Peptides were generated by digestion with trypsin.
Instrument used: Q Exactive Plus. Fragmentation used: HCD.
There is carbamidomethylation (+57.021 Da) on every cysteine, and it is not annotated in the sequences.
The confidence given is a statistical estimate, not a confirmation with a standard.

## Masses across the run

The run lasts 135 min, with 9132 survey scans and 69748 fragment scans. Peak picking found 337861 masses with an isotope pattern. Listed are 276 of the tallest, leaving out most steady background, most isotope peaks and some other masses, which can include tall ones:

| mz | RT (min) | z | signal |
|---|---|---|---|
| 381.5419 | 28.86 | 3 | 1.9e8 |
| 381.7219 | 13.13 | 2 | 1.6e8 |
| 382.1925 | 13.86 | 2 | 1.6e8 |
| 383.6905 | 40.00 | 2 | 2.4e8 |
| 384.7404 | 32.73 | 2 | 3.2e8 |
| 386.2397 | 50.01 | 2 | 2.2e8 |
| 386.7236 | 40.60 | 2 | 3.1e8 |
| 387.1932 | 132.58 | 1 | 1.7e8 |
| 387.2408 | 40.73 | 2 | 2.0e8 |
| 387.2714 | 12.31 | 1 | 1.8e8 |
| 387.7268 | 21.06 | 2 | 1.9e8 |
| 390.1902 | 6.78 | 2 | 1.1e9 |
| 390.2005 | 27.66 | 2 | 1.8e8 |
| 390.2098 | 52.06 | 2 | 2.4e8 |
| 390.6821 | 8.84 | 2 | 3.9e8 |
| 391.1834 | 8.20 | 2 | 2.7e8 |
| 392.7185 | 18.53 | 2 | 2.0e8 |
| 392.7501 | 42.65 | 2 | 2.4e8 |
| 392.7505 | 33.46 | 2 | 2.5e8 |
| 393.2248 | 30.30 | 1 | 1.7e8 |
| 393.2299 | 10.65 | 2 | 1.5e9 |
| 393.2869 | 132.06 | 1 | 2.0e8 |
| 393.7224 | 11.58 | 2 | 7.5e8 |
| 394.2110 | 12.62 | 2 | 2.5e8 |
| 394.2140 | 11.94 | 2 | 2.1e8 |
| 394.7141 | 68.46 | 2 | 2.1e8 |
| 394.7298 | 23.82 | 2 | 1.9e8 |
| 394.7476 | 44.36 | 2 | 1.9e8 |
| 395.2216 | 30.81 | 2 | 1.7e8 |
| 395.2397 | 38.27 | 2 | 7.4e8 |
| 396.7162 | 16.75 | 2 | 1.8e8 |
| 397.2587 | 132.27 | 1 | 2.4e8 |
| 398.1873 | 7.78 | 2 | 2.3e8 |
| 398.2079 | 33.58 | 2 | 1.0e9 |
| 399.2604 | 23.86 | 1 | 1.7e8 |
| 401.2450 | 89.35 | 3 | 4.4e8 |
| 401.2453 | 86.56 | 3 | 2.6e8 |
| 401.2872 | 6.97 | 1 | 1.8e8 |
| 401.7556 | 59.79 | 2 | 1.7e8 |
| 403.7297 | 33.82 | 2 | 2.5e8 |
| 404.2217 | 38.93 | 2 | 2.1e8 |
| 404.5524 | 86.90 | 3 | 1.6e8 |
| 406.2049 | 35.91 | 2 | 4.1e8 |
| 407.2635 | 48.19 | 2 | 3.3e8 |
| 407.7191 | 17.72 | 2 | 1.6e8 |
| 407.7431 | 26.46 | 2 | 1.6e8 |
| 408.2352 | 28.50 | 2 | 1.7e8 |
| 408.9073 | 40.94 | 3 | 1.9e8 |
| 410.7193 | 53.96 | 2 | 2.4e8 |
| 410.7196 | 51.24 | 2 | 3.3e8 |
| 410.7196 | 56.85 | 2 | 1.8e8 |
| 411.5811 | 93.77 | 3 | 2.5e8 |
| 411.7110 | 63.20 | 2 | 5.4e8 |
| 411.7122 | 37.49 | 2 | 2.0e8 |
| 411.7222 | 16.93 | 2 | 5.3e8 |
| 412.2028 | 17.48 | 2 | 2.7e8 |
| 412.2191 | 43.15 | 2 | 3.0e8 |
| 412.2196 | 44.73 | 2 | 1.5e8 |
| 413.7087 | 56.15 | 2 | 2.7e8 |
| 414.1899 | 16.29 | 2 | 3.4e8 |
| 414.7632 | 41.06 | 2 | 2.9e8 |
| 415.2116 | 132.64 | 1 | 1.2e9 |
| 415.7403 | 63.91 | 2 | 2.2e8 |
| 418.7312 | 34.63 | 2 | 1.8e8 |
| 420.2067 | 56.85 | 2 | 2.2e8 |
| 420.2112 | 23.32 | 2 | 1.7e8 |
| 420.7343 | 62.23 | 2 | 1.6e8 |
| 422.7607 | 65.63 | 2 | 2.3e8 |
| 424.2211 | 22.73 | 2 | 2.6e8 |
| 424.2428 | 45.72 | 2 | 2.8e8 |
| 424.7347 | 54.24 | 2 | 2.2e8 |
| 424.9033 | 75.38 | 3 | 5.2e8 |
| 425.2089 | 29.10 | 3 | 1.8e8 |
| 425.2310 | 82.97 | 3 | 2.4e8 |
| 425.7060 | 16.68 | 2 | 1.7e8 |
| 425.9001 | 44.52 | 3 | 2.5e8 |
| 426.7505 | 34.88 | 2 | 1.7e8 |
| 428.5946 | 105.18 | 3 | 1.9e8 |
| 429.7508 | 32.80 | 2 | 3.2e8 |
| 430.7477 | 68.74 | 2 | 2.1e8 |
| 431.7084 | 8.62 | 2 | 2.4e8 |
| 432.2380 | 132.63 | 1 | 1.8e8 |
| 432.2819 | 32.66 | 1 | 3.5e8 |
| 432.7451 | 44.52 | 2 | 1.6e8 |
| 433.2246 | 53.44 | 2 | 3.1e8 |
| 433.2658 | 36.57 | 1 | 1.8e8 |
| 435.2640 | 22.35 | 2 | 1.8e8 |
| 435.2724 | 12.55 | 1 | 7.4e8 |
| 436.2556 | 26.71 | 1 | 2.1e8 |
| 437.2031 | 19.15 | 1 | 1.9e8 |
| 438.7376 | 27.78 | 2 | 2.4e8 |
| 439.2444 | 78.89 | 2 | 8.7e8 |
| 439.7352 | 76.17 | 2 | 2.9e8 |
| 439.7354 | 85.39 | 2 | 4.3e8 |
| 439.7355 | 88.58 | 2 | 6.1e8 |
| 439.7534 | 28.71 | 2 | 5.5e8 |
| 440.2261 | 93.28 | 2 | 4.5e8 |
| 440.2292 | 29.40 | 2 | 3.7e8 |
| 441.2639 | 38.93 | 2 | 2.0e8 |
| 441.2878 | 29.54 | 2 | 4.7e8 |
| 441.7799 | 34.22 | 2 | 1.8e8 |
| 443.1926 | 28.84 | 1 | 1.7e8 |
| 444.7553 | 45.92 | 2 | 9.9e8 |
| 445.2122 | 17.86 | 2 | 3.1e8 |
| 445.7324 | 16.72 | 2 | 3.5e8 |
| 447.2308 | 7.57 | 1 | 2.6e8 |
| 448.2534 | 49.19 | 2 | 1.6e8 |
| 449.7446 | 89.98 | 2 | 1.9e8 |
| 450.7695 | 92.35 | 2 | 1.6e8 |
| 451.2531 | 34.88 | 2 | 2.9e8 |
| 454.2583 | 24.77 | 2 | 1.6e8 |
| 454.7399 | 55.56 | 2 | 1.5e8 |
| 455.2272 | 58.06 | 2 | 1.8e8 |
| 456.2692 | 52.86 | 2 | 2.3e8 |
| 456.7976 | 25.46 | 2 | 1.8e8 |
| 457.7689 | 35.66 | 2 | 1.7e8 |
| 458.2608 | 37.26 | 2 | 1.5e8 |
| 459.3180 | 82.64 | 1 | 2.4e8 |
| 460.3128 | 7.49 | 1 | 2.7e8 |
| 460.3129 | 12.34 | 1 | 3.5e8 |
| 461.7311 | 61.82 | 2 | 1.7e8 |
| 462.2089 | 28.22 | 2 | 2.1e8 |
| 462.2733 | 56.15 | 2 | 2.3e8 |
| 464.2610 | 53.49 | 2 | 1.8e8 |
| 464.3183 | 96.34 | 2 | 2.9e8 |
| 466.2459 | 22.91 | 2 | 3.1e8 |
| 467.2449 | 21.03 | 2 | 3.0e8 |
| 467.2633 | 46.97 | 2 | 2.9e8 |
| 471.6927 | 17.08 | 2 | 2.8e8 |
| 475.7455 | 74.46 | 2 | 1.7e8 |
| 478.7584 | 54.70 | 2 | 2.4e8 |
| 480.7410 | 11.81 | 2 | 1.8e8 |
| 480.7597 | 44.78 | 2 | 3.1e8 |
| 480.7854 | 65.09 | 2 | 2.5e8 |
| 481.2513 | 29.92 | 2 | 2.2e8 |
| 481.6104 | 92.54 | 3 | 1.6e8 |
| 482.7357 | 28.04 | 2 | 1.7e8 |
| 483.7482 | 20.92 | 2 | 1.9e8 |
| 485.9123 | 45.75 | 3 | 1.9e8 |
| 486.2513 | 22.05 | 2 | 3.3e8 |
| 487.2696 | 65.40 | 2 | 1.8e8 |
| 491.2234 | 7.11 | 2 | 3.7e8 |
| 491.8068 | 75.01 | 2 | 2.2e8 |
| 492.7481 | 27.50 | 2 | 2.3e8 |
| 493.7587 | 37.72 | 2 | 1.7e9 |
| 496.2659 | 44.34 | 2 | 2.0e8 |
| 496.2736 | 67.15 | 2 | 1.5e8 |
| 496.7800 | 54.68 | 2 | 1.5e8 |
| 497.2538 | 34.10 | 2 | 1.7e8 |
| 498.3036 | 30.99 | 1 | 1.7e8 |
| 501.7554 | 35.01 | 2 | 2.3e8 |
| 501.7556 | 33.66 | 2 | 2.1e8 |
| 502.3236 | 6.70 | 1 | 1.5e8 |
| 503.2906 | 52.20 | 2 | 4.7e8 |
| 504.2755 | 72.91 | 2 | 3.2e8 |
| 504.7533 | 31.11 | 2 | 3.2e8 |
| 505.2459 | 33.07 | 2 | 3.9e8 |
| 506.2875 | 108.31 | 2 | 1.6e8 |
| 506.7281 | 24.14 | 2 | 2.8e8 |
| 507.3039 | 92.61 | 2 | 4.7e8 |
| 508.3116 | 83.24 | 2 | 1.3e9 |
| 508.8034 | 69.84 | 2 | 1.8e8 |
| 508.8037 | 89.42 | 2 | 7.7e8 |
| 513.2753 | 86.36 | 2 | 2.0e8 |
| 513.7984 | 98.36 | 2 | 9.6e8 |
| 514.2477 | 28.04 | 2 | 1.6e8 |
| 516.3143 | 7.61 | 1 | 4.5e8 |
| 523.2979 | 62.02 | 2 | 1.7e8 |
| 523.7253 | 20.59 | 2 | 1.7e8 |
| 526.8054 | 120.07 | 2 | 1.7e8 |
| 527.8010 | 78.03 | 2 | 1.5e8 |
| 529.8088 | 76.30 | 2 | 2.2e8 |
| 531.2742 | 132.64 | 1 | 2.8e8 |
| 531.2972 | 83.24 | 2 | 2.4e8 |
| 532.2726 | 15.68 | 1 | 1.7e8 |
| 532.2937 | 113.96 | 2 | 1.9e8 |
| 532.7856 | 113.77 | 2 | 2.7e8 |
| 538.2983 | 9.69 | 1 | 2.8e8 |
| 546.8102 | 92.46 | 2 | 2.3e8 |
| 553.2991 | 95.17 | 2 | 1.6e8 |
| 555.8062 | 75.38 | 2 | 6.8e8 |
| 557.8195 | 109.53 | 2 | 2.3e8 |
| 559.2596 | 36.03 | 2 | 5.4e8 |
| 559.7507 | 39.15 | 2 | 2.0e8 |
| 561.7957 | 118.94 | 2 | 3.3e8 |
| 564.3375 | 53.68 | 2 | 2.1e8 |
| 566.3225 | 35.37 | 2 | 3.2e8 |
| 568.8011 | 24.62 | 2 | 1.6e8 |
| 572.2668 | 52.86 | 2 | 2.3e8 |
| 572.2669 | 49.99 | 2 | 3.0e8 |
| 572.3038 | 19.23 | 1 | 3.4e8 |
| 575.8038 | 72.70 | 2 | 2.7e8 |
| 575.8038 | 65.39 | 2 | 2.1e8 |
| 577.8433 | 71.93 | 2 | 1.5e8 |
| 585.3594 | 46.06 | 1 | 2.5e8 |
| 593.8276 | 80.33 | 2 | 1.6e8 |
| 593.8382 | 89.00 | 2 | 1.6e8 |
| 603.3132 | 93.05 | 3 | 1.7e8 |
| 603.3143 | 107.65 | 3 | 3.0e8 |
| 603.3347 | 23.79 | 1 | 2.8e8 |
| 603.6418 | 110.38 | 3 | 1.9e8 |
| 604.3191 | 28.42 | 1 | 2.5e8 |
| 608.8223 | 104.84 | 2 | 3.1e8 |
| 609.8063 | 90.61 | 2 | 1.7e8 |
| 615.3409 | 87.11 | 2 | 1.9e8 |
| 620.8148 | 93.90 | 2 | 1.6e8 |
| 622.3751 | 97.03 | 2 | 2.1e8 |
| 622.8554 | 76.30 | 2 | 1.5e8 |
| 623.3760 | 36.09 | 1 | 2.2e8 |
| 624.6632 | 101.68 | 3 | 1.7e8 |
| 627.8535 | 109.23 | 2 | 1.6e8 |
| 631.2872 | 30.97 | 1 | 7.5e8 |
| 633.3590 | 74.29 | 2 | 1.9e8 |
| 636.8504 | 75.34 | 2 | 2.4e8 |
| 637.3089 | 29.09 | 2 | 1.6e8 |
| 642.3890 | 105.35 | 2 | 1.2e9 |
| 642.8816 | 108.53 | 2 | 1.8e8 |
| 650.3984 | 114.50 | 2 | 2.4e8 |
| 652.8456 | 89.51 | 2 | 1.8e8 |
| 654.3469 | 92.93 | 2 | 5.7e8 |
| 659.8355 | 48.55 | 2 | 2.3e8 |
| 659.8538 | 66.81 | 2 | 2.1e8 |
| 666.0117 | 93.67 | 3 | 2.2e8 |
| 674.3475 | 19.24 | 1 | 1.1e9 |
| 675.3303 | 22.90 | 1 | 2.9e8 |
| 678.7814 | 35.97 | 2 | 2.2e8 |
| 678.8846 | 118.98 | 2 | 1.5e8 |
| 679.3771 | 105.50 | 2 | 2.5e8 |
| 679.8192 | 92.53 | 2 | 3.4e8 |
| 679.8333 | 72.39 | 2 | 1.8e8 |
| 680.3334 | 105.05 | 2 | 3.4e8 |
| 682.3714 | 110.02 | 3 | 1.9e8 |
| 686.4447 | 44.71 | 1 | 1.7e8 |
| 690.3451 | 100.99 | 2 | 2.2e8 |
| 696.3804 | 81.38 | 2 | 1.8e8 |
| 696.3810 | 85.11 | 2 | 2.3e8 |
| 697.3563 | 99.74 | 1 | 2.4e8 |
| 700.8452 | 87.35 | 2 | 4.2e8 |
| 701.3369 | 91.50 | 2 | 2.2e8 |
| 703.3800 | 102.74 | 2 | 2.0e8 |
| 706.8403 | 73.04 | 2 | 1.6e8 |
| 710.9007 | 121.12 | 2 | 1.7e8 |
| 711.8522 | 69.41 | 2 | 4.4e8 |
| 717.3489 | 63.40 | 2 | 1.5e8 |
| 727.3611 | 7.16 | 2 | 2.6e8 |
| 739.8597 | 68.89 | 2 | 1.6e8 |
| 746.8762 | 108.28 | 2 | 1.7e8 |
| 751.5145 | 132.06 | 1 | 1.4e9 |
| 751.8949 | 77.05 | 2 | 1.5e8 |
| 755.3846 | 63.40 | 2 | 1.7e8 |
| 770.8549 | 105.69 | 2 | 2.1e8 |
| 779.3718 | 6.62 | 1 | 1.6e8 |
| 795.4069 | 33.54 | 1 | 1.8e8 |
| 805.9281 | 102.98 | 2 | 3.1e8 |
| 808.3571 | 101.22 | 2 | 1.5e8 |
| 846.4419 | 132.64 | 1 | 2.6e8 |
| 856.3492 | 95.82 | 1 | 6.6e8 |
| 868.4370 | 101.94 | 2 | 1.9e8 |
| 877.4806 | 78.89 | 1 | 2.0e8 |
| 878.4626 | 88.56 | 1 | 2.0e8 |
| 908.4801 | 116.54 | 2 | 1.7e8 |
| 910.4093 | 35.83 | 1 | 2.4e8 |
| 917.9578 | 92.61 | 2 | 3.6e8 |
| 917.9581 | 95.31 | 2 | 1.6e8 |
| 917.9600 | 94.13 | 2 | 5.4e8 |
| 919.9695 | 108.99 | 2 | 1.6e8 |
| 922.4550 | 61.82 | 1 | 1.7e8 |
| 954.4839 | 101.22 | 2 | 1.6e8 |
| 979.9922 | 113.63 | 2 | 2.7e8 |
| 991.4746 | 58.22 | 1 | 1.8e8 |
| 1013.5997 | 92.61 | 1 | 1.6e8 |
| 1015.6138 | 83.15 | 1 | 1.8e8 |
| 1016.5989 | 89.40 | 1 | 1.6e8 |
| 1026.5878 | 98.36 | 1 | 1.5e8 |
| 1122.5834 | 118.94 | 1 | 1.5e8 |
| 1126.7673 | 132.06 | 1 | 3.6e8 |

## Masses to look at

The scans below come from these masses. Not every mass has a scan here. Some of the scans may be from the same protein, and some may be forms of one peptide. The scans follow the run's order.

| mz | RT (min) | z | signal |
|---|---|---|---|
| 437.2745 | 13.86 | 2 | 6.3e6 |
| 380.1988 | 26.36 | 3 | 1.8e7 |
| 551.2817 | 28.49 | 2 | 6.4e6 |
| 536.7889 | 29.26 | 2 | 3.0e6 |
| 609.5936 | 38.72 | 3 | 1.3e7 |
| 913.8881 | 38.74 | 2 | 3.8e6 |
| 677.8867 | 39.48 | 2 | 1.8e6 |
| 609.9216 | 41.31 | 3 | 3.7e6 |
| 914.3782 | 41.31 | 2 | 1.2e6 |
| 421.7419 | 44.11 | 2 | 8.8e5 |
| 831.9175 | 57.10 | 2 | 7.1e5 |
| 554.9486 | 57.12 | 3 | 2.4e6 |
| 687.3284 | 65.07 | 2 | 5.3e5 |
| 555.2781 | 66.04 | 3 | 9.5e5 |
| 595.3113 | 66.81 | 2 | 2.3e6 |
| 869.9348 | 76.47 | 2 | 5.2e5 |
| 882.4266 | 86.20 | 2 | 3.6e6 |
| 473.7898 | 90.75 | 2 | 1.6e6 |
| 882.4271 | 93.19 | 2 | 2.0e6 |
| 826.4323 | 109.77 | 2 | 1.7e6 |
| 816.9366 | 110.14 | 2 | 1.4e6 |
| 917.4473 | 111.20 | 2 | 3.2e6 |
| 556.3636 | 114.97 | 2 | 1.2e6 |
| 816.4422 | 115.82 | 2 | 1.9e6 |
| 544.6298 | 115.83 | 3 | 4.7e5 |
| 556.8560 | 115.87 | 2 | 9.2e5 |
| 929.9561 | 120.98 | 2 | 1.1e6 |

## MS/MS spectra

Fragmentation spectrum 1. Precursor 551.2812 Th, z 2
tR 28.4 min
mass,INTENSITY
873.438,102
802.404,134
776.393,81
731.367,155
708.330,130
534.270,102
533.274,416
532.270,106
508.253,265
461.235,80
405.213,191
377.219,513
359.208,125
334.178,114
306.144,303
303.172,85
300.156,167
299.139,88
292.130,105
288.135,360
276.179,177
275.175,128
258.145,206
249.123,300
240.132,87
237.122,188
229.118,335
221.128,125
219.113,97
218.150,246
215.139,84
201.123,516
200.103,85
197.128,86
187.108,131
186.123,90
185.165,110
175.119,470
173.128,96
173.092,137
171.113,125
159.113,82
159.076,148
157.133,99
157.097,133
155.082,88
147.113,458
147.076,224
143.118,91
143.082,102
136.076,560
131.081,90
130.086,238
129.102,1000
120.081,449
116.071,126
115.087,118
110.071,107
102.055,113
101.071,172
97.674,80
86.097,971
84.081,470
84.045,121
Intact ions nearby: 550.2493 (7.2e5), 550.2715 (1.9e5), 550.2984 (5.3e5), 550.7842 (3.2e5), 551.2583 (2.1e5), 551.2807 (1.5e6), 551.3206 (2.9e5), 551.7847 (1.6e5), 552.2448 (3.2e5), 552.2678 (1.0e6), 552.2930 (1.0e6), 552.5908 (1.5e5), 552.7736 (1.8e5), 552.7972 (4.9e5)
Proposed sequence: DLAAAQAAGDAK [very high]
Marked peaks:
y1 147.11
y2 218.15
y5 461.24
y6 532.27
y8 731.37
y9 802.40
y10 873.44
b2 229.12
b3 300.16
y1-H2O 129.10
y1-NH3 130.09
a2 201.12
int. AAG 200.10
imm. Q-NH3 84.05
imm. K-NH3 84.08
imm. L/I 86.10
imm. Q 101.07

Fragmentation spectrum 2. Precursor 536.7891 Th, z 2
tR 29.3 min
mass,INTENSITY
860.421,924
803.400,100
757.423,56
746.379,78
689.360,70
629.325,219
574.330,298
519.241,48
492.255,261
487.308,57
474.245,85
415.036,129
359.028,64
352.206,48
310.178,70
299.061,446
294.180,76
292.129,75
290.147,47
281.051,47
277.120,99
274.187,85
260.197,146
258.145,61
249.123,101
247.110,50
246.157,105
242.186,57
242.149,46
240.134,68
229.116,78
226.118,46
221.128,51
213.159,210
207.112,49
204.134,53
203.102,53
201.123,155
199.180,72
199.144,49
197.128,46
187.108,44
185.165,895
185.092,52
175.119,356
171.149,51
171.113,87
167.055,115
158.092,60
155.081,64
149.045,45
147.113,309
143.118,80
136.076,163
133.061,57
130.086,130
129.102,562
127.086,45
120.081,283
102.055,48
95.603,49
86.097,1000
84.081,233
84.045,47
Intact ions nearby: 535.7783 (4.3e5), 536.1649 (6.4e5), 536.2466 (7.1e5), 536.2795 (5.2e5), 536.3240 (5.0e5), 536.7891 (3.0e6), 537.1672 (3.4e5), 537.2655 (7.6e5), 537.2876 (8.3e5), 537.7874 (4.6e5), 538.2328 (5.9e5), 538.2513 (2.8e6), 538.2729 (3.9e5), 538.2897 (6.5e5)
Proposed sequence: VIGGGDSAAAVR [very high]
Marked peaks:
y1 175.12
y2 274.19
y6 574.33
y7 689.36
y8 746.38
y9 803.40
y10 860.42
b2 213.16
y1-NH3 158.09
a2 185.17
a3 242.19
int. IG-CO 143.12
int. IG 171.11
int. AAV 242.15
imm. L/I 86.10

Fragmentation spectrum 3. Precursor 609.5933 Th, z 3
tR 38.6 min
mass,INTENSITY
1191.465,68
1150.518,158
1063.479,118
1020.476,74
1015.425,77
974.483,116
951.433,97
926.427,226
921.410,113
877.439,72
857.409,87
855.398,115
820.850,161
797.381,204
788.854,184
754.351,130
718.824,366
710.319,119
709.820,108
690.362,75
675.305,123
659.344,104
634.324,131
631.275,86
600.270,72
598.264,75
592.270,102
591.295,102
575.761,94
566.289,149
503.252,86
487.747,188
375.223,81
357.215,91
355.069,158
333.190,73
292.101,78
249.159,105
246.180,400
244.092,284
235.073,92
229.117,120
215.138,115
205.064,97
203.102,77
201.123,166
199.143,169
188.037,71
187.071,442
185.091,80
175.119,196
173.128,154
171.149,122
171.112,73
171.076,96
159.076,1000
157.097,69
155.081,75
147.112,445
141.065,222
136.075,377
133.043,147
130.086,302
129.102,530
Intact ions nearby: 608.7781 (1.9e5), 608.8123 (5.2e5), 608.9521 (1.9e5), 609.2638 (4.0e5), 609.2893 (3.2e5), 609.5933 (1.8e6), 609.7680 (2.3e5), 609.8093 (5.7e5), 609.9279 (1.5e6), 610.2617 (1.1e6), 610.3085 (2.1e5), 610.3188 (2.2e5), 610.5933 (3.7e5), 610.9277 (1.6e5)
Proposed sequence: DAGM[Oxidation]SAQSHEYCVEVK [very high]
Marked peaks:
y1 147.11
y2 246.18
y3 375.22
y5 634.32
y6 797.38
y7 926.43
y8 1063.48
y9 1150.52
y9^2 575.76
y11^2 675.31
y12^2 718.82
y14^2 820.85
b2 187.07
b3 244.09
y1-H2O 129.10
y1-NH3 130.09
y3-H2O 357.22
y10-NH3^2 631.28
y12-H2O^2 709.82
y12-NH3^2 710.32
y14-CH4SO^2 788.85
a2 159.08
int. VE-CO 201.12
int. GM[Oxidation] 205.06
int. VE 229.12
int. M[Oxidation]S 235.07
imm. C(cam) 133.04
imm. Y 136.08
Likely interfering peptide: TTCTGVEM[Oxidation]FR (2+, m/z 609.27): y1 175.12, b2 203.10, y4 598.26, y6 754.35, y7 855.40, y8 1015.43

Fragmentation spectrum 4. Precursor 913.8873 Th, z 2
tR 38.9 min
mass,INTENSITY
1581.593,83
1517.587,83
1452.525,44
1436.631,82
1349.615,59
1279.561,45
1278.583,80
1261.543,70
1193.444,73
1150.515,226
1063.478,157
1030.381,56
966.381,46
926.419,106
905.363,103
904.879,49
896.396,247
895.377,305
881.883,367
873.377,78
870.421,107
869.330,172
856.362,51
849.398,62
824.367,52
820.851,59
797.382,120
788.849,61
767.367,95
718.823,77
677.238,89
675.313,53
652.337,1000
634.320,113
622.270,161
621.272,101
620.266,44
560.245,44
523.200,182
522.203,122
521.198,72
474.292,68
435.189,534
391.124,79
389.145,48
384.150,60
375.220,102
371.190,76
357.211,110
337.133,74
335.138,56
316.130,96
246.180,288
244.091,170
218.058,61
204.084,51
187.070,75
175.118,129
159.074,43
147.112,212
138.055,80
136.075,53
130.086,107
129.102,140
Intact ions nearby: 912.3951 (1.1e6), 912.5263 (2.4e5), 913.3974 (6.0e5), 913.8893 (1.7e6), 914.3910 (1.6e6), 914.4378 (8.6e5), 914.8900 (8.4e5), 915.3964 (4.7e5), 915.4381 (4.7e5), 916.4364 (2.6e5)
The same neutral mass as scan 3, at another charge and at about the same time. The peaks in common include scan 3's y5, y6, y7, y8, y9, y11^2, y12^2 and y14^2.
Proposed sequence: DAGM[Oxidation]SAQSHEYCVEVK [very high]
Marked peaks:
y1 147.11
y2 246.18
y3 375.22
y4 474.29
y5 634.32
y6 797.38
y7 926.42
y8 1063.48
y9 1150.52
y10 1278.58
y11 1349.62
y11^2 675.31
y12 1436.63
y12^2 718.82
y14^2 820.85
y15^2 856.36
b2 187.07
b3 244.09
b4 391.12
b10 1030.38
b11 1193.44
b12^2 677.24
b13 1452.53
b14 1581.59
y1-H2O 129.10
y1-NH3 130.09
y3-H2O 357.21
y10-NH3 1261.54
y14-CH4SO^2 788.85
y15-CH4SO^2 824.37
b10-CH4SO 966.38
b14-CH4SO 1517.59
a2 159.07
parent-CH4SO^2 881.88
parent-H2O^2 904.88
parent-NH3^2 905.36
int. CVE 389.15
imm. Y 136.08

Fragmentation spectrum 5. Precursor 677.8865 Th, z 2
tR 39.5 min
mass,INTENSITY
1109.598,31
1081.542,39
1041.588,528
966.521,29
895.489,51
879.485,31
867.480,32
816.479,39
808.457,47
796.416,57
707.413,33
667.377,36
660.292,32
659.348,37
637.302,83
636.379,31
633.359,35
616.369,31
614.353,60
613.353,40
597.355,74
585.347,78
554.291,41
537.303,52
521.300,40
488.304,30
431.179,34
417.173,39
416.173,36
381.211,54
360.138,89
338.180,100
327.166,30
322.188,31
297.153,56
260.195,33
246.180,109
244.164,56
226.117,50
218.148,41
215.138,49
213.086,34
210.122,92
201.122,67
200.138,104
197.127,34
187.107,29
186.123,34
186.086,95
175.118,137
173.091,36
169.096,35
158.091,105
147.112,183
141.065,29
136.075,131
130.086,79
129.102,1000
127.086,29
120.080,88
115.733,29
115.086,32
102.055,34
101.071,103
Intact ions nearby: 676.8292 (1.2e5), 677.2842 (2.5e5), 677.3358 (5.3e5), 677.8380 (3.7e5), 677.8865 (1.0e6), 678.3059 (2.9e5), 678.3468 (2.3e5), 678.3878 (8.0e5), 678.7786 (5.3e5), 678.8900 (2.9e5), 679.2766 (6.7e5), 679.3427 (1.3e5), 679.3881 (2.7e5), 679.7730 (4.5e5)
Proposed sequence: none found

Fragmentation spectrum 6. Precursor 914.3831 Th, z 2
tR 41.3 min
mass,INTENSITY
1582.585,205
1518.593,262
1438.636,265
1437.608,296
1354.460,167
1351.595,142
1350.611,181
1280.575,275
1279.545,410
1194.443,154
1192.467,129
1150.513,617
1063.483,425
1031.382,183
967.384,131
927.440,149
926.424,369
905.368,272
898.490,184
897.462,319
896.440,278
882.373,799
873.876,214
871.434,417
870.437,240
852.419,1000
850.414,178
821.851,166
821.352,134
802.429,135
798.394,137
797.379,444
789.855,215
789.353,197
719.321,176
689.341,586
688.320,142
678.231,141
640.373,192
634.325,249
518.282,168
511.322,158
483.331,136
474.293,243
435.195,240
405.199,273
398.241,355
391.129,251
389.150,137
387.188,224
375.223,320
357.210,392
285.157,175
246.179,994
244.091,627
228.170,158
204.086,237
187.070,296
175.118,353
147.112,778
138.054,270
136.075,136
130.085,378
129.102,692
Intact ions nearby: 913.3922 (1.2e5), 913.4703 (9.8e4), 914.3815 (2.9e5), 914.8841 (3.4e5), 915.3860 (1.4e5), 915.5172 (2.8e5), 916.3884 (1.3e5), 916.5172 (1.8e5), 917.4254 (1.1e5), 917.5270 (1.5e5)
Relative to scan 4, this peptide measures about 0.99 Da heavier. Recurring here: scan 4's y2, y3, y4, y5, y6, y7, y8 and y9. Moved by the same mass: scan 4's b10 to 1031.38, b11 to 1194.44, b14 to 1582.59, y11 to 1350.61, y12 to 1437.61.
Proposed sequence: DAGM[Oxidation]SAQ[Deamidated]SHEYCVEVK [very high]
Marked peaks:
y1 147.11
y2 246.18
y3 375.22
y4 474.29
y5 634.33
y6 797.38
y7 926.42
y8 1063.48
y9 1150.51
y10 1279.55
y11 1350.61
y12 1437.61
y12^2 719.32
y14^2 821.35
b2 187.07
b3 244.09
b4 391.13
b7 678.23
b10 1031.38
b11 1194.44
b12 1354.46
b14 1582.59
y1-H2O 129.10
y1-NH3 130.09
y2-H2O 228.17
y3-H2O 357.21
parent-CH4SO^2 882.37
parent-H2O^2 905.37
int. CVE 389.15
imm. Y 136.08
y14^2+i 821.85

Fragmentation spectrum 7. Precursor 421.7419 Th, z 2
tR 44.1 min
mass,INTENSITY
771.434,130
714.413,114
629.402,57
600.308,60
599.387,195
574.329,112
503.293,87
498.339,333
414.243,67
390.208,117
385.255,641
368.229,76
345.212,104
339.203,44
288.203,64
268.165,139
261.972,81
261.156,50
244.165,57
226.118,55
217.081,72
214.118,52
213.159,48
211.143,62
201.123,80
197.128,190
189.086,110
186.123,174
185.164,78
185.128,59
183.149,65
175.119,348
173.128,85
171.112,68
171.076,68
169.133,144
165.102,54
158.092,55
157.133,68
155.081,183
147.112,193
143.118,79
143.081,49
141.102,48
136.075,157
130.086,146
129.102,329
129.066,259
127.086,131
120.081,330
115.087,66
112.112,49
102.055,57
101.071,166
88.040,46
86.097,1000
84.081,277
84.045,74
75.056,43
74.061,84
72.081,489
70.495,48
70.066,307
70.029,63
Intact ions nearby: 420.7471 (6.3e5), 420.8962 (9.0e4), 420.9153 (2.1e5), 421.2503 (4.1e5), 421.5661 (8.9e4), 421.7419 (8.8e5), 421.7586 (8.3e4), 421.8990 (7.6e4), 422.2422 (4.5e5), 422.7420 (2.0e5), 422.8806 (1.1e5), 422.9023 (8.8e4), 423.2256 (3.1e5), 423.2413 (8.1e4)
Proposed sequence: AGN[Deamidated]TLPIR [very high]
Marked peaks:
y1 175.12
y2 288.20
y3 385.26
y4 498.34
y5 599.39
y6 714.41
y7 771.43
b2 129.07
y1-NH3 158.09
y3-NH3 368.23
a2 101.07
int. LP-CO 183.15
int. N[Deamidated]T-CO 189.09
int. LP 211.14
int. N[Deamidated]T 217.08
imm. P 70.07
imm. T 74.06
imm. L/I 86.10

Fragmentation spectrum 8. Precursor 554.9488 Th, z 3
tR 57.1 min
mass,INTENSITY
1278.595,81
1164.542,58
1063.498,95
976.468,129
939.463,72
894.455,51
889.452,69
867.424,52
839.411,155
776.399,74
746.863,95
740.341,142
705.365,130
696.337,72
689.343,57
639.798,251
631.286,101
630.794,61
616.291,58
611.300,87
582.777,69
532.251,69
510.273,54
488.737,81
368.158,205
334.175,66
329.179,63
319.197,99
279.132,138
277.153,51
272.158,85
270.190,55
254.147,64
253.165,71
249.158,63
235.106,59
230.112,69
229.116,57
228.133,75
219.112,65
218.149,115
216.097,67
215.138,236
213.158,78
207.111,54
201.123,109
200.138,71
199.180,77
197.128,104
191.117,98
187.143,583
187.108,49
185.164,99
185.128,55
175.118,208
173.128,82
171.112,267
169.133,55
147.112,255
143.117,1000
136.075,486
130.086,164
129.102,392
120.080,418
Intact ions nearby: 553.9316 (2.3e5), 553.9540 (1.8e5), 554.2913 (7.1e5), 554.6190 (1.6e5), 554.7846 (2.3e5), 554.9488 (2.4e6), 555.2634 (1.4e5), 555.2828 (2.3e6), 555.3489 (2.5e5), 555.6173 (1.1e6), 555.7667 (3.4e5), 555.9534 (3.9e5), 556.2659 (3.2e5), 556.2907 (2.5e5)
Proposed sequence: GITINTSHVEYETAK [very high]
Marked peaks:
y1 147.11
y2 218.15
y3 319.20
y5 611.30
y6 740.34
y7 839.41
y8 976.47
y8^2 488.74
y9 1063.50
y9^2 532.25
y10 1164.54
y10^2 582.78
y11 1278.60
y11^2 639.80
y12^2 696.34
y13^2 746.86
b2 171.11
b3 272.16
y1-H2O 129.10
y1-NH3 130.09
y2-H2O 200.14
y2-NH3 201.12
y11-H2O^2 630.79
y11-NH3^2 631.29
b3-H2O 254.15
a2 143.12
int. IT-CO 187.14
int. IT-H2O 197.13
int. IT 215.14
int. NT 216.10
int. IN 228.13
int. VE 229.12
int. TIN 329.18
imm. Y 136.08

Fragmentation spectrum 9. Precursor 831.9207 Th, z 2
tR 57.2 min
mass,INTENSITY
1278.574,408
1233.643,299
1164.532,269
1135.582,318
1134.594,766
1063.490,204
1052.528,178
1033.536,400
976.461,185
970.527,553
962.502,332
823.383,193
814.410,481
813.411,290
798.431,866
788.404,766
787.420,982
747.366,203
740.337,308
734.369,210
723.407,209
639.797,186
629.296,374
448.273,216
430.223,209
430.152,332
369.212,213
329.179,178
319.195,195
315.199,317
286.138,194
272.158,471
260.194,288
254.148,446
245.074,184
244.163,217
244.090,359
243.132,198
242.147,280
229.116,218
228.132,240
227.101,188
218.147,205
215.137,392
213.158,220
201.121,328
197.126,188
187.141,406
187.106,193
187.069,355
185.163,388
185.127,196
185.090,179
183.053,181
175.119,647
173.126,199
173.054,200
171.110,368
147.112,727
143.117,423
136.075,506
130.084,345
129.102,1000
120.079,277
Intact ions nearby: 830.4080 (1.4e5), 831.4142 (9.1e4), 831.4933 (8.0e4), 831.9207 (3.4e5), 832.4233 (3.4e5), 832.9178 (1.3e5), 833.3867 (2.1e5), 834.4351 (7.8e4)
The same neutral mass as scan 8, in a different charge state and at about the same time. The peaks in common include scan 8's y2, y3, y6, y8, y9, y10, y11 and y11^2.
Proposed sequence: GITINTSHVEYETAK [very high]
Marked peaks:
y1 147.11
y2 218.15
y3 319.20
y6 740.34
y8 976.46
y9 1063.49
y10 1164.53
y11 1278.57
y11^2 639.80
b2 171.11
b3 272.16
b10 1052.53
y1-H2O 129.10
y1-NH3 130.08
y2-NH3 201.12
y4-H2O 430.22
b3-H2O 254.15
a2 143.12
a3 244.16
parent-NH3^2 823.38
int. TIN 329.18
imm. Y 136.08

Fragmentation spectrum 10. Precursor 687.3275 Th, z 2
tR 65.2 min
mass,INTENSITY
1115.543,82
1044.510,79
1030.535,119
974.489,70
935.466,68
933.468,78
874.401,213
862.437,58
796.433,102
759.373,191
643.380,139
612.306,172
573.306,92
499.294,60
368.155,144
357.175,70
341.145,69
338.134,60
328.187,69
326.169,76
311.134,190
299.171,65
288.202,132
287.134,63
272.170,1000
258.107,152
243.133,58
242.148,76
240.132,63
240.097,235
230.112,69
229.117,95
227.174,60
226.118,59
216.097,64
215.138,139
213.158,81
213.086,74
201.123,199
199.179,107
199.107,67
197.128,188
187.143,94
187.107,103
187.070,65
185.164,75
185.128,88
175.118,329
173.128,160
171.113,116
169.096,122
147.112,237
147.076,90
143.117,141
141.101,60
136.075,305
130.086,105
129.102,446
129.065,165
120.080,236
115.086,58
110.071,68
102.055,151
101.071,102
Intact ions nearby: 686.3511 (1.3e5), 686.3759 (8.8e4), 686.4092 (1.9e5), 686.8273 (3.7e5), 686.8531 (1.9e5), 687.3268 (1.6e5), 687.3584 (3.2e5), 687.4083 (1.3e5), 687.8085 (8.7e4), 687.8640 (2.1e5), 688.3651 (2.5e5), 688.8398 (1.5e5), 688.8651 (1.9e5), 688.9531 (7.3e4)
Proposed sequence: EQAGIDFPQDPR via the M+1 peak [very high]
Marked peaks:
y1 175.12
y2 272.17
y5 612.31
y6 759.37
y7 874.40
y9 1044.51
y10 1115.54
b2 258.11
b2-H2O 240.10
b3-H2O 311.13
b4-H2O 368.16
a1 102.06
a2 230.11
int. AGI 242.15
int. PQD 341.15
int. AGID 357.18
imm. Q 101.07
imm. F 120.08

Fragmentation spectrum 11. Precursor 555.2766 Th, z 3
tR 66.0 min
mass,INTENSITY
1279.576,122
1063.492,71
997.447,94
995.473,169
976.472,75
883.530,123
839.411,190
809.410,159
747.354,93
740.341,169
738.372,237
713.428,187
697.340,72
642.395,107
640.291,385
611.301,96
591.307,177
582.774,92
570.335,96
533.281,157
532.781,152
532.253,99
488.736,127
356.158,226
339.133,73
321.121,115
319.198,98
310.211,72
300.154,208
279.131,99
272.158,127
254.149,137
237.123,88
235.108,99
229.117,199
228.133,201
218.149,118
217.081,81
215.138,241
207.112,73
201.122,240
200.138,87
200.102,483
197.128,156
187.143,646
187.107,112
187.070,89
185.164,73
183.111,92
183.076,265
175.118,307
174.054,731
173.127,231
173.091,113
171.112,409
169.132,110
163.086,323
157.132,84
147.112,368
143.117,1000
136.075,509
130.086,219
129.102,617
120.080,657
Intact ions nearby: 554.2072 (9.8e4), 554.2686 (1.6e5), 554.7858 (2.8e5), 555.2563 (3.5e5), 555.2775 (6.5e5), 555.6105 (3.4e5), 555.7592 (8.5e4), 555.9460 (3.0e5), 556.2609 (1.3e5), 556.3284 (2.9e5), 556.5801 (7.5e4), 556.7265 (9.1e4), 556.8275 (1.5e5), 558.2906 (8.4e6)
Against scan 9, the neutral mass is about 0.98 Da heavier. Recurring here: that scan's b2, b3, y1, y2, y3, y6, y8 and y9. Shifted by that mass, divided by the ion's charge: scan 9's y11 to 1279.58, y11^2 to 640.29.
Proposed sequence: GITIN[Deamidated]TSHVEYETAK [very high]
Marked peaks:
y1 147.11
y2 218.15
y3 319.20
y5 611.30
y6 740.34
y7 839.41
y8 976.47
y8^2 488.74
y9 1063.49
y9^2 532.25
y10^2 582.77
y11 1279.58
y11^2 640.29
y13^2 747.35
b2 171.11
b3 272.16
y1-H2O 129.10
y1-NH3 130.09
y2-H2O 200.14
y2-NH3 201.12
b3-H2O 254.15
a2 143.12
imm. Y 136.08

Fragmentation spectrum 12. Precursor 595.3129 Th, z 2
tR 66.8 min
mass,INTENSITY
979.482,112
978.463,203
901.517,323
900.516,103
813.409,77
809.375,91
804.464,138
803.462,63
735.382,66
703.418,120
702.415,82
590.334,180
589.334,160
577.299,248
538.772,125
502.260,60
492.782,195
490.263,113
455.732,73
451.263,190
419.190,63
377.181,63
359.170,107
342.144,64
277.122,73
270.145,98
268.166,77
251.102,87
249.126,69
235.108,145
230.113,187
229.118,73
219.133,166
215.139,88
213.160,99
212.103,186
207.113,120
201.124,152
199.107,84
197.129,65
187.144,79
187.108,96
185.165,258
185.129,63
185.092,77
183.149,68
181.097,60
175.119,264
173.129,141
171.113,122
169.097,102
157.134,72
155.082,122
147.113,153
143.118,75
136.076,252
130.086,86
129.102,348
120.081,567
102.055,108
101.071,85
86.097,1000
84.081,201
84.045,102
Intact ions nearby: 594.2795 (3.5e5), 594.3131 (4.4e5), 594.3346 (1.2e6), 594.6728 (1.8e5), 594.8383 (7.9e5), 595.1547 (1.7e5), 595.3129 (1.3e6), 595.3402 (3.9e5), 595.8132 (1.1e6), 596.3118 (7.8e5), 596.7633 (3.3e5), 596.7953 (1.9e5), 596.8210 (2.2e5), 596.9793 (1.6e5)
Proposed sequence: IPGLGSYPQ[Deamidated]TR [moderate]
Marked peaks:
y1 175.12
y4 502.26
y7 809.38
y9 979.48
y10^2 538.77
b3 268.17
a2 183.15
imm. L/I 86.10
imm. Y 136.08

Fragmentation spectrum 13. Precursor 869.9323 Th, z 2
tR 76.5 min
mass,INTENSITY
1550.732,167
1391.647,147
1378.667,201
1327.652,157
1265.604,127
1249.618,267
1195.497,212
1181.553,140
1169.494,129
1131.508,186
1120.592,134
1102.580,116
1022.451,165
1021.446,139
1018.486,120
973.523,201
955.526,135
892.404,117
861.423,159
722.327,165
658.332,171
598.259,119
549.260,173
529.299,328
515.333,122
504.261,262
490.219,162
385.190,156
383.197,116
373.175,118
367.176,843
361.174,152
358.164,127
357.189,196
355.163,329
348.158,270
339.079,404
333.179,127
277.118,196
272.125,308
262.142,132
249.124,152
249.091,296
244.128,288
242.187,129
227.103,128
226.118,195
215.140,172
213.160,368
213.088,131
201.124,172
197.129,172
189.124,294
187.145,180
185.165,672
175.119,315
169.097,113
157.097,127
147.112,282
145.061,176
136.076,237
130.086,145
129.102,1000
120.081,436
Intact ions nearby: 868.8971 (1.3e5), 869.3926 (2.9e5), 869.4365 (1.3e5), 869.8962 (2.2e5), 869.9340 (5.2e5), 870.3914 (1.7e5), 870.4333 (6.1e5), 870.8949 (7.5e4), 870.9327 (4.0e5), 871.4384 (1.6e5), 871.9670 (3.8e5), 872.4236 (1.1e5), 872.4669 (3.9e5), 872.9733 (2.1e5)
Proposed sequence: IKEGLTETTFEEDGVA [moderate]
Marked peaks:
y2 189.12
y4 361.17
y5 490.22
b2 242.19
b9 973.52
b10 1120.59
b11 1249.62
b12 1378.67
b14 1550.73
b9-H2O 955.53
b10-H2O 1102.58
parent-NH3^2 861.42
imm. F 120.08

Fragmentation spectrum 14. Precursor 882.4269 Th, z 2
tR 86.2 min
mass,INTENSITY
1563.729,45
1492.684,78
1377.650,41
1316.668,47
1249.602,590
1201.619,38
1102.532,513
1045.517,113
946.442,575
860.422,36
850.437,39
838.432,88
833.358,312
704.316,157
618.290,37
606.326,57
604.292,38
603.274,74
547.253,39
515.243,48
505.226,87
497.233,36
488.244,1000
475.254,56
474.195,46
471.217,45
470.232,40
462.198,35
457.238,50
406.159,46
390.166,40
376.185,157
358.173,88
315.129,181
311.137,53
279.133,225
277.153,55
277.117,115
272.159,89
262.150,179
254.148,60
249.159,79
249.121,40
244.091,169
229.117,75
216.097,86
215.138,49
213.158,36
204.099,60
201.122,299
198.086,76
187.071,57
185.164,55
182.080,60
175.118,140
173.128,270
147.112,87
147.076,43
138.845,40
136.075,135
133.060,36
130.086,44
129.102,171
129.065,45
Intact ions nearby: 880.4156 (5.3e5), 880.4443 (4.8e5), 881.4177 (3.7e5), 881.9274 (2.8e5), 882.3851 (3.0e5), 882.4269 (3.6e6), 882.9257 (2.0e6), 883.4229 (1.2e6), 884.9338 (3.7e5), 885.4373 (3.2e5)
Proposed sequence: SLADQFGVIETDPTN[Deamidated]R [high]
Marked peaks:
y1 175.12
y4 488.24
y5 603.27
y6 704.32
y7 833.36
y8 946.44
y9 1045.52
y10 1102.53
y11 1249.60
y12 1377.65
y13 1492.68
y14 1563.73
b2 201.12
b3 272.16
b5 515.24
y4-H2O 470.23
y4-NH3 471.22
b3-H2O 254.15
b5-H2O 497.23
a2 173.13
int. VI-CO 185.16
int. AD 187.07
int. VI 213.16
int. DQ-CO 216.10
int. DQ 244.09
int. ADQ 315.13
int. ADQF 462.20

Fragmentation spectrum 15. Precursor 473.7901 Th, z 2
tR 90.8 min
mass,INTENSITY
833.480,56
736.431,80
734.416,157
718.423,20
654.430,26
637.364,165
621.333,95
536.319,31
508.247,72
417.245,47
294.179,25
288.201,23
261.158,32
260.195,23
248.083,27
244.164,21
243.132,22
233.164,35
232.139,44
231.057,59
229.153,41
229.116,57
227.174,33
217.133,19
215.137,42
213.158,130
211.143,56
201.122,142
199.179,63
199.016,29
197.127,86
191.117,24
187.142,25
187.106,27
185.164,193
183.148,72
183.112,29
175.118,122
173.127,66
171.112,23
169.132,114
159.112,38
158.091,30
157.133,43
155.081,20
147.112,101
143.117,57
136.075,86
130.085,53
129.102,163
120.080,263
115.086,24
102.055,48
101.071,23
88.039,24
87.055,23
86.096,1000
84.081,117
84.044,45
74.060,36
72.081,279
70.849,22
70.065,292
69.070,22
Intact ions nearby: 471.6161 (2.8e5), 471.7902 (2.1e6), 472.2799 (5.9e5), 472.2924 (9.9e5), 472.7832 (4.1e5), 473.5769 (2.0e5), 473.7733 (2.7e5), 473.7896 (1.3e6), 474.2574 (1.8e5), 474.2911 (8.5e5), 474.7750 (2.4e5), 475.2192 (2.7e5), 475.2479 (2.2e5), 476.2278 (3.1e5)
Proposed sequence: IVILFEGR [low]; LVLLFEGR [low]
These differ only by I and L, which have the same mass.
Marked peaks under the best match:
y1 175.12
y2 232.14
y4 508.25
y5 621.33
y6 734.42
y7 833.48
y7^2 417.25
b2 213.16
y1-NH3 158.09
a2 185.16
int. IL-CO 199.18
int. IL 227.17
int. LF-CO 233.16
int. LF 261.16
imm. V 72.08
imm. E-H2O 84.04
imm. L/I 86.10
imm. E 102.06
imm. F 120.08

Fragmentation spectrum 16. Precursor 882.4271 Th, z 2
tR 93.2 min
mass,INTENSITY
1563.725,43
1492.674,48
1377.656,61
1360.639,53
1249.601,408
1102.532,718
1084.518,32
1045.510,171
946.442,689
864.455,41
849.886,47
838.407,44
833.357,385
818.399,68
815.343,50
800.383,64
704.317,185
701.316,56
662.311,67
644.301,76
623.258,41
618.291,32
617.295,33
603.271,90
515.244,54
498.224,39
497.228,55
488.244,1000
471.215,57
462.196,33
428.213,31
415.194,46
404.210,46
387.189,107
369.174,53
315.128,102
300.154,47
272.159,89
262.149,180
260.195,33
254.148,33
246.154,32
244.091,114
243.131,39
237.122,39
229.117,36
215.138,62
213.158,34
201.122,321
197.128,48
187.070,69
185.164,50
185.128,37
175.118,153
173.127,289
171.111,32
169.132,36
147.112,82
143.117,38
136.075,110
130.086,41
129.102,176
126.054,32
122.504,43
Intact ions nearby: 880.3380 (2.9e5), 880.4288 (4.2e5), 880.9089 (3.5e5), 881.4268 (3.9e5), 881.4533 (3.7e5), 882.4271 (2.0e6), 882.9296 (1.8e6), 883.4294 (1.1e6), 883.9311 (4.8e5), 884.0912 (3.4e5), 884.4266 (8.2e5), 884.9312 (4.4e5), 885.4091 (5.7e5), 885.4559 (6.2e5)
The same precursor as scan 14, but 7 min later. Recurring here: that scan's y7, y8, y9, y10, y11, y12, y13 and y14.
Proposed sequence: SLADQFGVIETDPTN[Deamidated]R [high]
Marked peaks:
y1 175.12
y4 488.24
y5 603.27
y6 704.32
y7 833.36
y8 946.44
y9 1045.51
y10 1102.53
y11 1249.60
y12 1377.66
y13 1492.67
y14 1563.73
b2 201.12
b3 272.16
b4 387.19
b5 515.24
b6 662.31
b8 818.40
y4-NH3 471.22
y7-H2O 815.34
y10-H2O 1084.52
y12-NH3 1360.64
b3-H2O 254.15
b4-H2O 369.17
b5-H2O 497.23
b6-H2O 644.30
b7-H2O 701.32
b8-H2O 800.38
a2 173.13
int. LA 185.13
int. VI-CO 185.16
int. AD 187.07
int. VI 213.16
int. IE-CO 215.14
int. IE 243.13
int. DQ 244.09
int. LAD 300.15
int. ADQ 315.13
int. LADQ 428.21
int. ADQF 462.20

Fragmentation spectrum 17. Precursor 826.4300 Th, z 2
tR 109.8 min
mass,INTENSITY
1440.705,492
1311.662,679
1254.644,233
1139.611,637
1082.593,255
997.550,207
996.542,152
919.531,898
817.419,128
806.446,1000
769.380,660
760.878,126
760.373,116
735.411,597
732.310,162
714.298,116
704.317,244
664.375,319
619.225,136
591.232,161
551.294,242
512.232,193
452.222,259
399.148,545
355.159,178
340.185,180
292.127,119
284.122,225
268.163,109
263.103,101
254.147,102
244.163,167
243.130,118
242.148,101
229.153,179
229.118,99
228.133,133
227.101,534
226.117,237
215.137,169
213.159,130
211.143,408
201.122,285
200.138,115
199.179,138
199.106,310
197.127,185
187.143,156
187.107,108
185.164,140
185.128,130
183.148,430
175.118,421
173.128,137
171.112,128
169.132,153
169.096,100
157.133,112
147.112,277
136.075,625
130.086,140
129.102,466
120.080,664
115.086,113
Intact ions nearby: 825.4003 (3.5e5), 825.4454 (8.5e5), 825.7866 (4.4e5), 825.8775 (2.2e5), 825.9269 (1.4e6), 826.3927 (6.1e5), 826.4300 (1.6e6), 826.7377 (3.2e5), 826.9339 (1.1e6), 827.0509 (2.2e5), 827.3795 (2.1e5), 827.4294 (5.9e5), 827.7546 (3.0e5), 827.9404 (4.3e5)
Proposed sequence: LPEGDGYLAALVNYR via the M+1 peak [very high]
Marked peaks:
y1 175.12
y3 452.22
y4 551.29
y5 664.38
y6 735.41
y7 806.45
y8 919.53
y9 1082.59
y10 1139.61
y11 1254.64
y12 1311.66
y13 1440.71
y14^2 769.38
b2 211.14
b3 340.19
b5 512.23
b7 732.31
y14-H2O^2 760.37
b7-H2O 714.30
a2 183.15
a7 704.32
int. LA-CO 157.13
int. LA 185.13
int. LV-CO 185.16
int. PE-CO 199.11
int. LV 213.16
int. PE 227.10
int. PEG 284.12
int. PEGD 399.15
imm. Y 136.08
y14-H2O^2+i 760.88

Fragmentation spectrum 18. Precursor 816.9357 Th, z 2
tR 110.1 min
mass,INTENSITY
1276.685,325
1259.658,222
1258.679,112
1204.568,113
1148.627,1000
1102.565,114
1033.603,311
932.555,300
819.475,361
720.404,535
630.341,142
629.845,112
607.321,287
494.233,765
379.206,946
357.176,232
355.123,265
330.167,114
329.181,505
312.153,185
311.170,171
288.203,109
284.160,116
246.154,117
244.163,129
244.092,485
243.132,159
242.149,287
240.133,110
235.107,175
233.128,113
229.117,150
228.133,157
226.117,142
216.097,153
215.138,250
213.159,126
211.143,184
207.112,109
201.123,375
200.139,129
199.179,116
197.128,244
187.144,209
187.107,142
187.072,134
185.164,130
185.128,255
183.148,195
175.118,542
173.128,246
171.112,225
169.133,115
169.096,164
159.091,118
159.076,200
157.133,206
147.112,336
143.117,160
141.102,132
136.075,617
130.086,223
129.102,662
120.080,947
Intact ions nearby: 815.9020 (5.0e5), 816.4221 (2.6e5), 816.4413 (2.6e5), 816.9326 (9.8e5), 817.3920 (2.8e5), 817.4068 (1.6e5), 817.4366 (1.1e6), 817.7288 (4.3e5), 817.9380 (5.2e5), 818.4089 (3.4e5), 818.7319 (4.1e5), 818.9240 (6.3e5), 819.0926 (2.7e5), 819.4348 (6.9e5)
Proposed sequence: GN[Deamidated]ALQDTLVLIDGFR [very high]
Marked peaks:
y1 175.12
y3 379.21
y4 494.23
y5 607.32
y6 720.40
y7 819.48
y8 932.56
y9 1033.60
y10 1148.63
y11 1276.69
b3 244.09
b4 357.18
y11-H2O 1258.68
y11-NH3 1259.66
y11-H2O^2 629.85
y11-NH3^2 630.34
a3 216.10
a4 329.18
int. AL-CO 157.13
int. N[Deamidated]A-CO 159.08
int. AL 185.13
int. LV-CO 185.16
int. N[Deamidated]A 187.07
int. TL-CO 187.14
int. TL-H2O 197.13
int. ID-CO 201.12
int. LV 213.16
int. TL 215.14
int. ID 229.12
int. LQ 242.15
int. DTL-H2O 312.15
int. DTL 330.17
imm. F 120.08

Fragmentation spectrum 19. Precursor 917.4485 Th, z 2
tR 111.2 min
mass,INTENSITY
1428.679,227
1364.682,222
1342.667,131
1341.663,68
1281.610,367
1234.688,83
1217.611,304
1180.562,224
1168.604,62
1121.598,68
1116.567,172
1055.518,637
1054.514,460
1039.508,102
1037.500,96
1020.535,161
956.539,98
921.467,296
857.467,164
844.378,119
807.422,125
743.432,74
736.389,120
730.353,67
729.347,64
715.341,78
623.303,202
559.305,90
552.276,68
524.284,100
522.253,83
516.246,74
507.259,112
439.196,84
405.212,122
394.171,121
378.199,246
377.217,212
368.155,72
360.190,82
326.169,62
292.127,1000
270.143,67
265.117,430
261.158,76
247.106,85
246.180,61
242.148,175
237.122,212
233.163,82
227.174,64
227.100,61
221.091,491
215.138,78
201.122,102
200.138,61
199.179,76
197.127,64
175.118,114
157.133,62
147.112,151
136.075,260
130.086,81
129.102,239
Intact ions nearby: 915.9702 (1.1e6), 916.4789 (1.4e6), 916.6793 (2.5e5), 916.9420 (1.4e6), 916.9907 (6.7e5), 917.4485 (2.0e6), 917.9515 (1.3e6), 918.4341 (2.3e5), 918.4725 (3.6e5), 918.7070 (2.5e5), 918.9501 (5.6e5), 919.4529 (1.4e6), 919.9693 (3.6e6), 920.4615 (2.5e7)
Proposed sequence: YGALFTCVNALTM[Oxidation]EVK via the M+1 peak [very high]
Marked peaks:
y1 147.11
y2 246.18
y4 522.25
y5 623.30
y6 736.39
y7 807.42
y8 921.47
y9 1020.54
y10 1180.56
y11 1281.61
y12 1428.68
b2 221.09
b3 292.13
b4 405.21
b5 552.28
y1-H2O 129.10
y1-NH3 130.09
y5-CH4SO 559.31
y8-CH4SO 857.47
y9-CH4SO 956.54
y10-CH4SO 1116.57
y11-CH4SO 1217.61
y12-CH4SO 1364.68
a4 377.22
a5 524.28
int. GAL 242.15
imm. Y 136.08

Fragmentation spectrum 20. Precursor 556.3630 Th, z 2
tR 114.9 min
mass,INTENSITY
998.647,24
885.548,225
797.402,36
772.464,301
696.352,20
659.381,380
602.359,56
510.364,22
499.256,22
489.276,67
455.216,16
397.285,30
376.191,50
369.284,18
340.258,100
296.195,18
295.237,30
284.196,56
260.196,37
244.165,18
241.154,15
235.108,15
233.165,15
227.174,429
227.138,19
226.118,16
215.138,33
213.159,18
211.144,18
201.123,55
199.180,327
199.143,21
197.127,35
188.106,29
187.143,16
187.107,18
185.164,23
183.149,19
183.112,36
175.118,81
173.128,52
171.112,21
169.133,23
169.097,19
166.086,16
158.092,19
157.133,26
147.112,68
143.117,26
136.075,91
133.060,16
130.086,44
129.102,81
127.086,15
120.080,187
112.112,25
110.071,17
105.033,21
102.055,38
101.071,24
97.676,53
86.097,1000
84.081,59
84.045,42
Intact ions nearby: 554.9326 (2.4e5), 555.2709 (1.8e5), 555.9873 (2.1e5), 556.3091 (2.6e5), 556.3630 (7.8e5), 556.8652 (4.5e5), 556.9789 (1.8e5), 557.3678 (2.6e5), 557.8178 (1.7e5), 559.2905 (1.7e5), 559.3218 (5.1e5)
Proposed sequence: ILILGLLSNR [very high]
Marked peaks:
y1 175.12
y3 376.19
y4 489.28
y5 602.36
y6 659.38
y7 772.46
y8 885.55
b2 227.17
b3 340.26
b5 510.36
y1-NH3 158.09
a2 199.18
int. LG-CO 143.12
int. LG 171.11
int. LS-CO 173.13
int. LS-H2O 183.11
int. LS 201.12
int. ILG 284.20
imm. L/I 86.10

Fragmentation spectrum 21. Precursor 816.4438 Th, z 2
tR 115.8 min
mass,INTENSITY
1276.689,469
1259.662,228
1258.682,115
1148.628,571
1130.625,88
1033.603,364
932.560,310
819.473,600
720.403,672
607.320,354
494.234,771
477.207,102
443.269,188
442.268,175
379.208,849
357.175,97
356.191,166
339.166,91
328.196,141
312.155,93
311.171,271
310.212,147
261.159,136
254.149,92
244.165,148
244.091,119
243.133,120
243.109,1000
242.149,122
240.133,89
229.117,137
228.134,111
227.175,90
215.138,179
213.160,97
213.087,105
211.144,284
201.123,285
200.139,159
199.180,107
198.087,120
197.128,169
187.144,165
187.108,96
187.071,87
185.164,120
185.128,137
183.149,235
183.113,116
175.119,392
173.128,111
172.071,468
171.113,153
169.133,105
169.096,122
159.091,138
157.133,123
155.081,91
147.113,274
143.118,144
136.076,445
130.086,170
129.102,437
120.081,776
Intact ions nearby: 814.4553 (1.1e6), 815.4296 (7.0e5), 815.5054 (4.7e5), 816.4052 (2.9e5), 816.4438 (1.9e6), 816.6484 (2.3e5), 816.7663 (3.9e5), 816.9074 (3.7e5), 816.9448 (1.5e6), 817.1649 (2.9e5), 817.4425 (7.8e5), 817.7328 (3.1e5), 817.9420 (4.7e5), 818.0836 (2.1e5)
Compared with scan 18, the neutral mass is about 0.98 Da lighter. Recurring here: that scan's y4, y5, y6, y7, y8, y9, y10 and y11. Moved by the same mass: scan 18's b3 to 243.11, b4 to 356.19.
Proposed sequence: GNALQDTLVLIDGFR [very high]
Marked peaks:
y1 175.12
y3 379.21
y4 494.23
y5 607.32
y6 720.40
y7 819.47
y8 932.56
y9 1033.60
y10 1148.63
y11 1276.69
b2 172.07
b3 243.11
b4 356.19
y4-NH3 477.21
y10-H2O 1130.63
y11-H2O 1258.68
y11-NH3 1259.66
b4-NH3 339.17
a4 328.20
int. AL-CO 157.13
int. AL 185.13
int. LV-CO 185.16
int. TL-CO 187.14
int. TL-H2O 197.13
int. LI-CO 199.18
int. ID-CO 201.12
int. LV 213.16
int. TL 215.14
int. LI 227.18
int. ID 229.12
int. LQ 242.15
int. QD 244.09
int. LQD 357.18
imm. F 120.08

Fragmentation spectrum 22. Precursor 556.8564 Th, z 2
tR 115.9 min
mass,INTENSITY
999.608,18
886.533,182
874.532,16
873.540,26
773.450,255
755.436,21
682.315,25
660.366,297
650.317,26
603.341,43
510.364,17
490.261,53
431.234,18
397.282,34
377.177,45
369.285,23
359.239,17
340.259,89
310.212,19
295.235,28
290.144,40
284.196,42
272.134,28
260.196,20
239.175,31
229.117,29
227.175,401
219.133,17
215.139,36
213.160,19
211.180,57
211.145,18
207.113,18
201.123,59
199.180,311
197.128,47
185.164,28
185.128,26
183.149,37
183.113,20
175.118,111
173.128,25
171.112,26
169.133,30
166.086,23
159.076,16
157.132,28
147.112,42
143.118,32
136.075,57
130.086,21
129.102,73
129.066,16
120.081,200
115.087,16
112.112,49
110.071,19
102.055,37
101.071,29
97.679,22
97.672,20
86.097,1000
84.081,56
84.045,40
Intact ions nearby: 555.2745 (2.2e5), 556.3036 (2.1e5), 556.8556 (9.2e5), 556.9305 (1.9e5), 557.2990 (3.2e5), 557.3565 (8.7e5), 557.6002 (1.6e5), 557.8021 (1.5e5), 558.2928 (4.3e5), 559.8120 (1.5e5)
Against scan 20, the neutral mass is about 0.99 Da heavier. Recurring here: that scan's b2, b3, b5 and y1. Moved by the same mass: scan 20's y3 to 377.18, y4 to 490.26, y5 to 603.34, y6 to 660.37, y7 to 773.45.
Proposed sequence: ILILGLLSN[Deamidated]R [very high]
Marked peaks:
y1 175.12
y2 290.14
y3 377.18
y4 490.26
y5 603.34
y6 660.37
y7 773.45
y8 886.53
y9 999.61
b2 227.18
b3 340.26
b5 510.36
y2-H2O 272.13
y7-H2O 755.44
a2 199.18
int. LG-CO 143.12
int. LG 171.11
int. LS-CO 173.13
int. LS-H2O 183.11
int. LS 201.12
int. ILG 284.20
int. LILG 397.28
imm. L/I 86.10

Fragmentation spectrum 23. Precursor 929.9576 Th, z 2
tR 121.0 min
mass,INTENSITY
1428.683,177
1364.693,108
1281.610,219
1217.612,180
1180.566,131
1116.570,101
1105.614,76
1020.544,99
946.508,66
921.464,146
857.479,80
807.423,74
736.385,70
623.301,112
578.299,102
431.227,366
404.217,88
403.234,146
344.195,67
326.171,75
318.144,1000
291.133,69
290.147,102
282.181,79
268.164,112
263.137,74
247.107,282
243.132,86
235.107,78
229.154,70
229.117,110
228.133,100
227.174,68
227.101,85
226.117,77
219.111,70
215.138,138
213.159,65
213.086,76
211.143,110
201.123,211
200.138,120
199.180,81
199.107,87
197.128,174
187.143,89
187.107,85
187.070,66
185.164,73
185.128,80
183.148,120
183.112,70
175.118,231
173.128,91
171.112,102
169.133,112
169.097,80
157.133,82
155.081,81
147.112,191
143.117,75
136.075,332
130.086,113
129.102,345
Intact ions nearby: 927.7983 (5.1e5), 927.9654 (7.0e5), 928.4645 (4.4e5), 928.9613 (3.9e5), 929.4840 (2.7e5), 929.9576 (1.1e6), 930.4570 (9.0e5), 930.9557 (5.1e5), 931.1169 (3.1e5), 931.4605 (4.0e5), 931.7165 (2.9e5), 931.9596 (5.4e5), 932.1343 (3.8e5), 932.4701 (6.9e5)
Proposed sequence: [Delta:H(2)C(2)]-YGALFTCVNALTM[Oxidation]EVK [high]
Marked peaks:
y1 147.11
y5 623.30
y6 736.39
y7 807.42
y8 921.46
y9 1020.54
y10 1180.57
y11 1281.61
y12 1428.68
b2 247.11
b3 318.14
b4 431.23
b5 578.30
y1-H2O 129.10
y1-NH3 130.09
y2-NH3 229.15
y10-CH4SO 1116.57
y11-CH4SO 1217.61
a2 219.11
a3 290.15
a4 403.23
int. AL-CO 157.13
int. AL 185.13
int. LT-CO 187.14
int. LT-H2O 197.13
int. EV-CO 201.12
int. LT 215.14
int. EV 229.12
imm. Y 136.08

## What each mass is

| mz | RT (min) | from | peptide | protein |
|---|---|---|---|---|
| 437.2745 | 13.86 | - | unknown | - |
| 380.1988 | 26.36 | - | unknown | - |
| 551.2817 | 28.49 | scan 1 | DLAAAQAAGDAK | - |
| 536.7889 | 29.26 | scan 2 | VIGGGDSAAAVR | - |
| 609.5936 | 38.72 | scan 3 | DAGM[Oxidation]SAQSHEYCVEVK | - |
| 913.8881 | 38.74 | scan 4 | DAGM[Oxidation]SAQSHEYCVEVK | - |
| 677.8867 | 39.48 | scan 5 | unknown | - |
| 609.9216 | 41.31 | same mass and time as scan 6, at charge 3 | DAGM[Oxidation]SAQ[Deamidated]SHEYCVEVK | - |
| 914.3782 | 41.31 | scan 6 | DAGM[Oxidation]SAQ[Deamidated]SHEYCVEVK | - |
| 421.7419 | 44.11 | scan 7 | AGN[Deamidated]TLPIR | - |
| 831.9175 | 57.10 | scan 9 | GITINTSHVEYETAK | - |
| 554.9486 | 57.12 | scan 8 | GITINTSHVEYETAK | - |
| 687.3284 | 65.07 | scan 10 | EQAGIDFPQDPR via the M+1 peak | - |
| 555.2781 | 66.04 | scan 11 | GITIN[Deamidated]TSHVEYETAK | - |
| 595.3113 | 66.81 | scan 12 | IPGLGSYPQ[Deamidated]TR (uncertain) | - |
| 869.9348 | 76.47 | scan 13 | IKEGLTETTFEEDGVA (uncertain) | - |
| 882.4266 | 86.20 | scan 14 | SLADQFGVIETDPTN[Deamidated]R | - |
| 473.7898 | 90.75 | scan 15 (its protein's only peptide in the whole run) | IVILFEGR (I or L uncertain) | HECTD1 (rests on one peptide) |
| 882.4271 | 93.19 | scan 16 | SLADQFGVIETDPTN[Deamidated]R | - |
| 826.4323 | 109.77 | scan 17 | LPEGDGYLAALVNYR via the M+1 peak | - |
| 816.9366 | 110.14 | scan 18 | GN[Deamidated]ALQDTLVLIDGFR | - |
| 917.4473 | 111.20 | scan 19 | YGALFTCVNALTM[Oxidation]EVK via the M+1 peak | - |
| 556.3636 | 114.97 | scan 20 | ILILGLLSNR | - |
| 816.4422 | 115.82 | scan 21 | GNALQDTLVLIDGFR | - |
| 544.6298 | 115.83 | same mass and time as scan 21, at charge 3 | GNALQDTLVLIDGFR | - |
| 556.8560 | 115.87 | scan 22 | ILILGLLSN[Deamidated]R | - |
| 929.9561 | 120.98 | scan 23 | [Delta:H(2)C(2)]-YGALFTCVNALTM[Oxidation]EVK | - |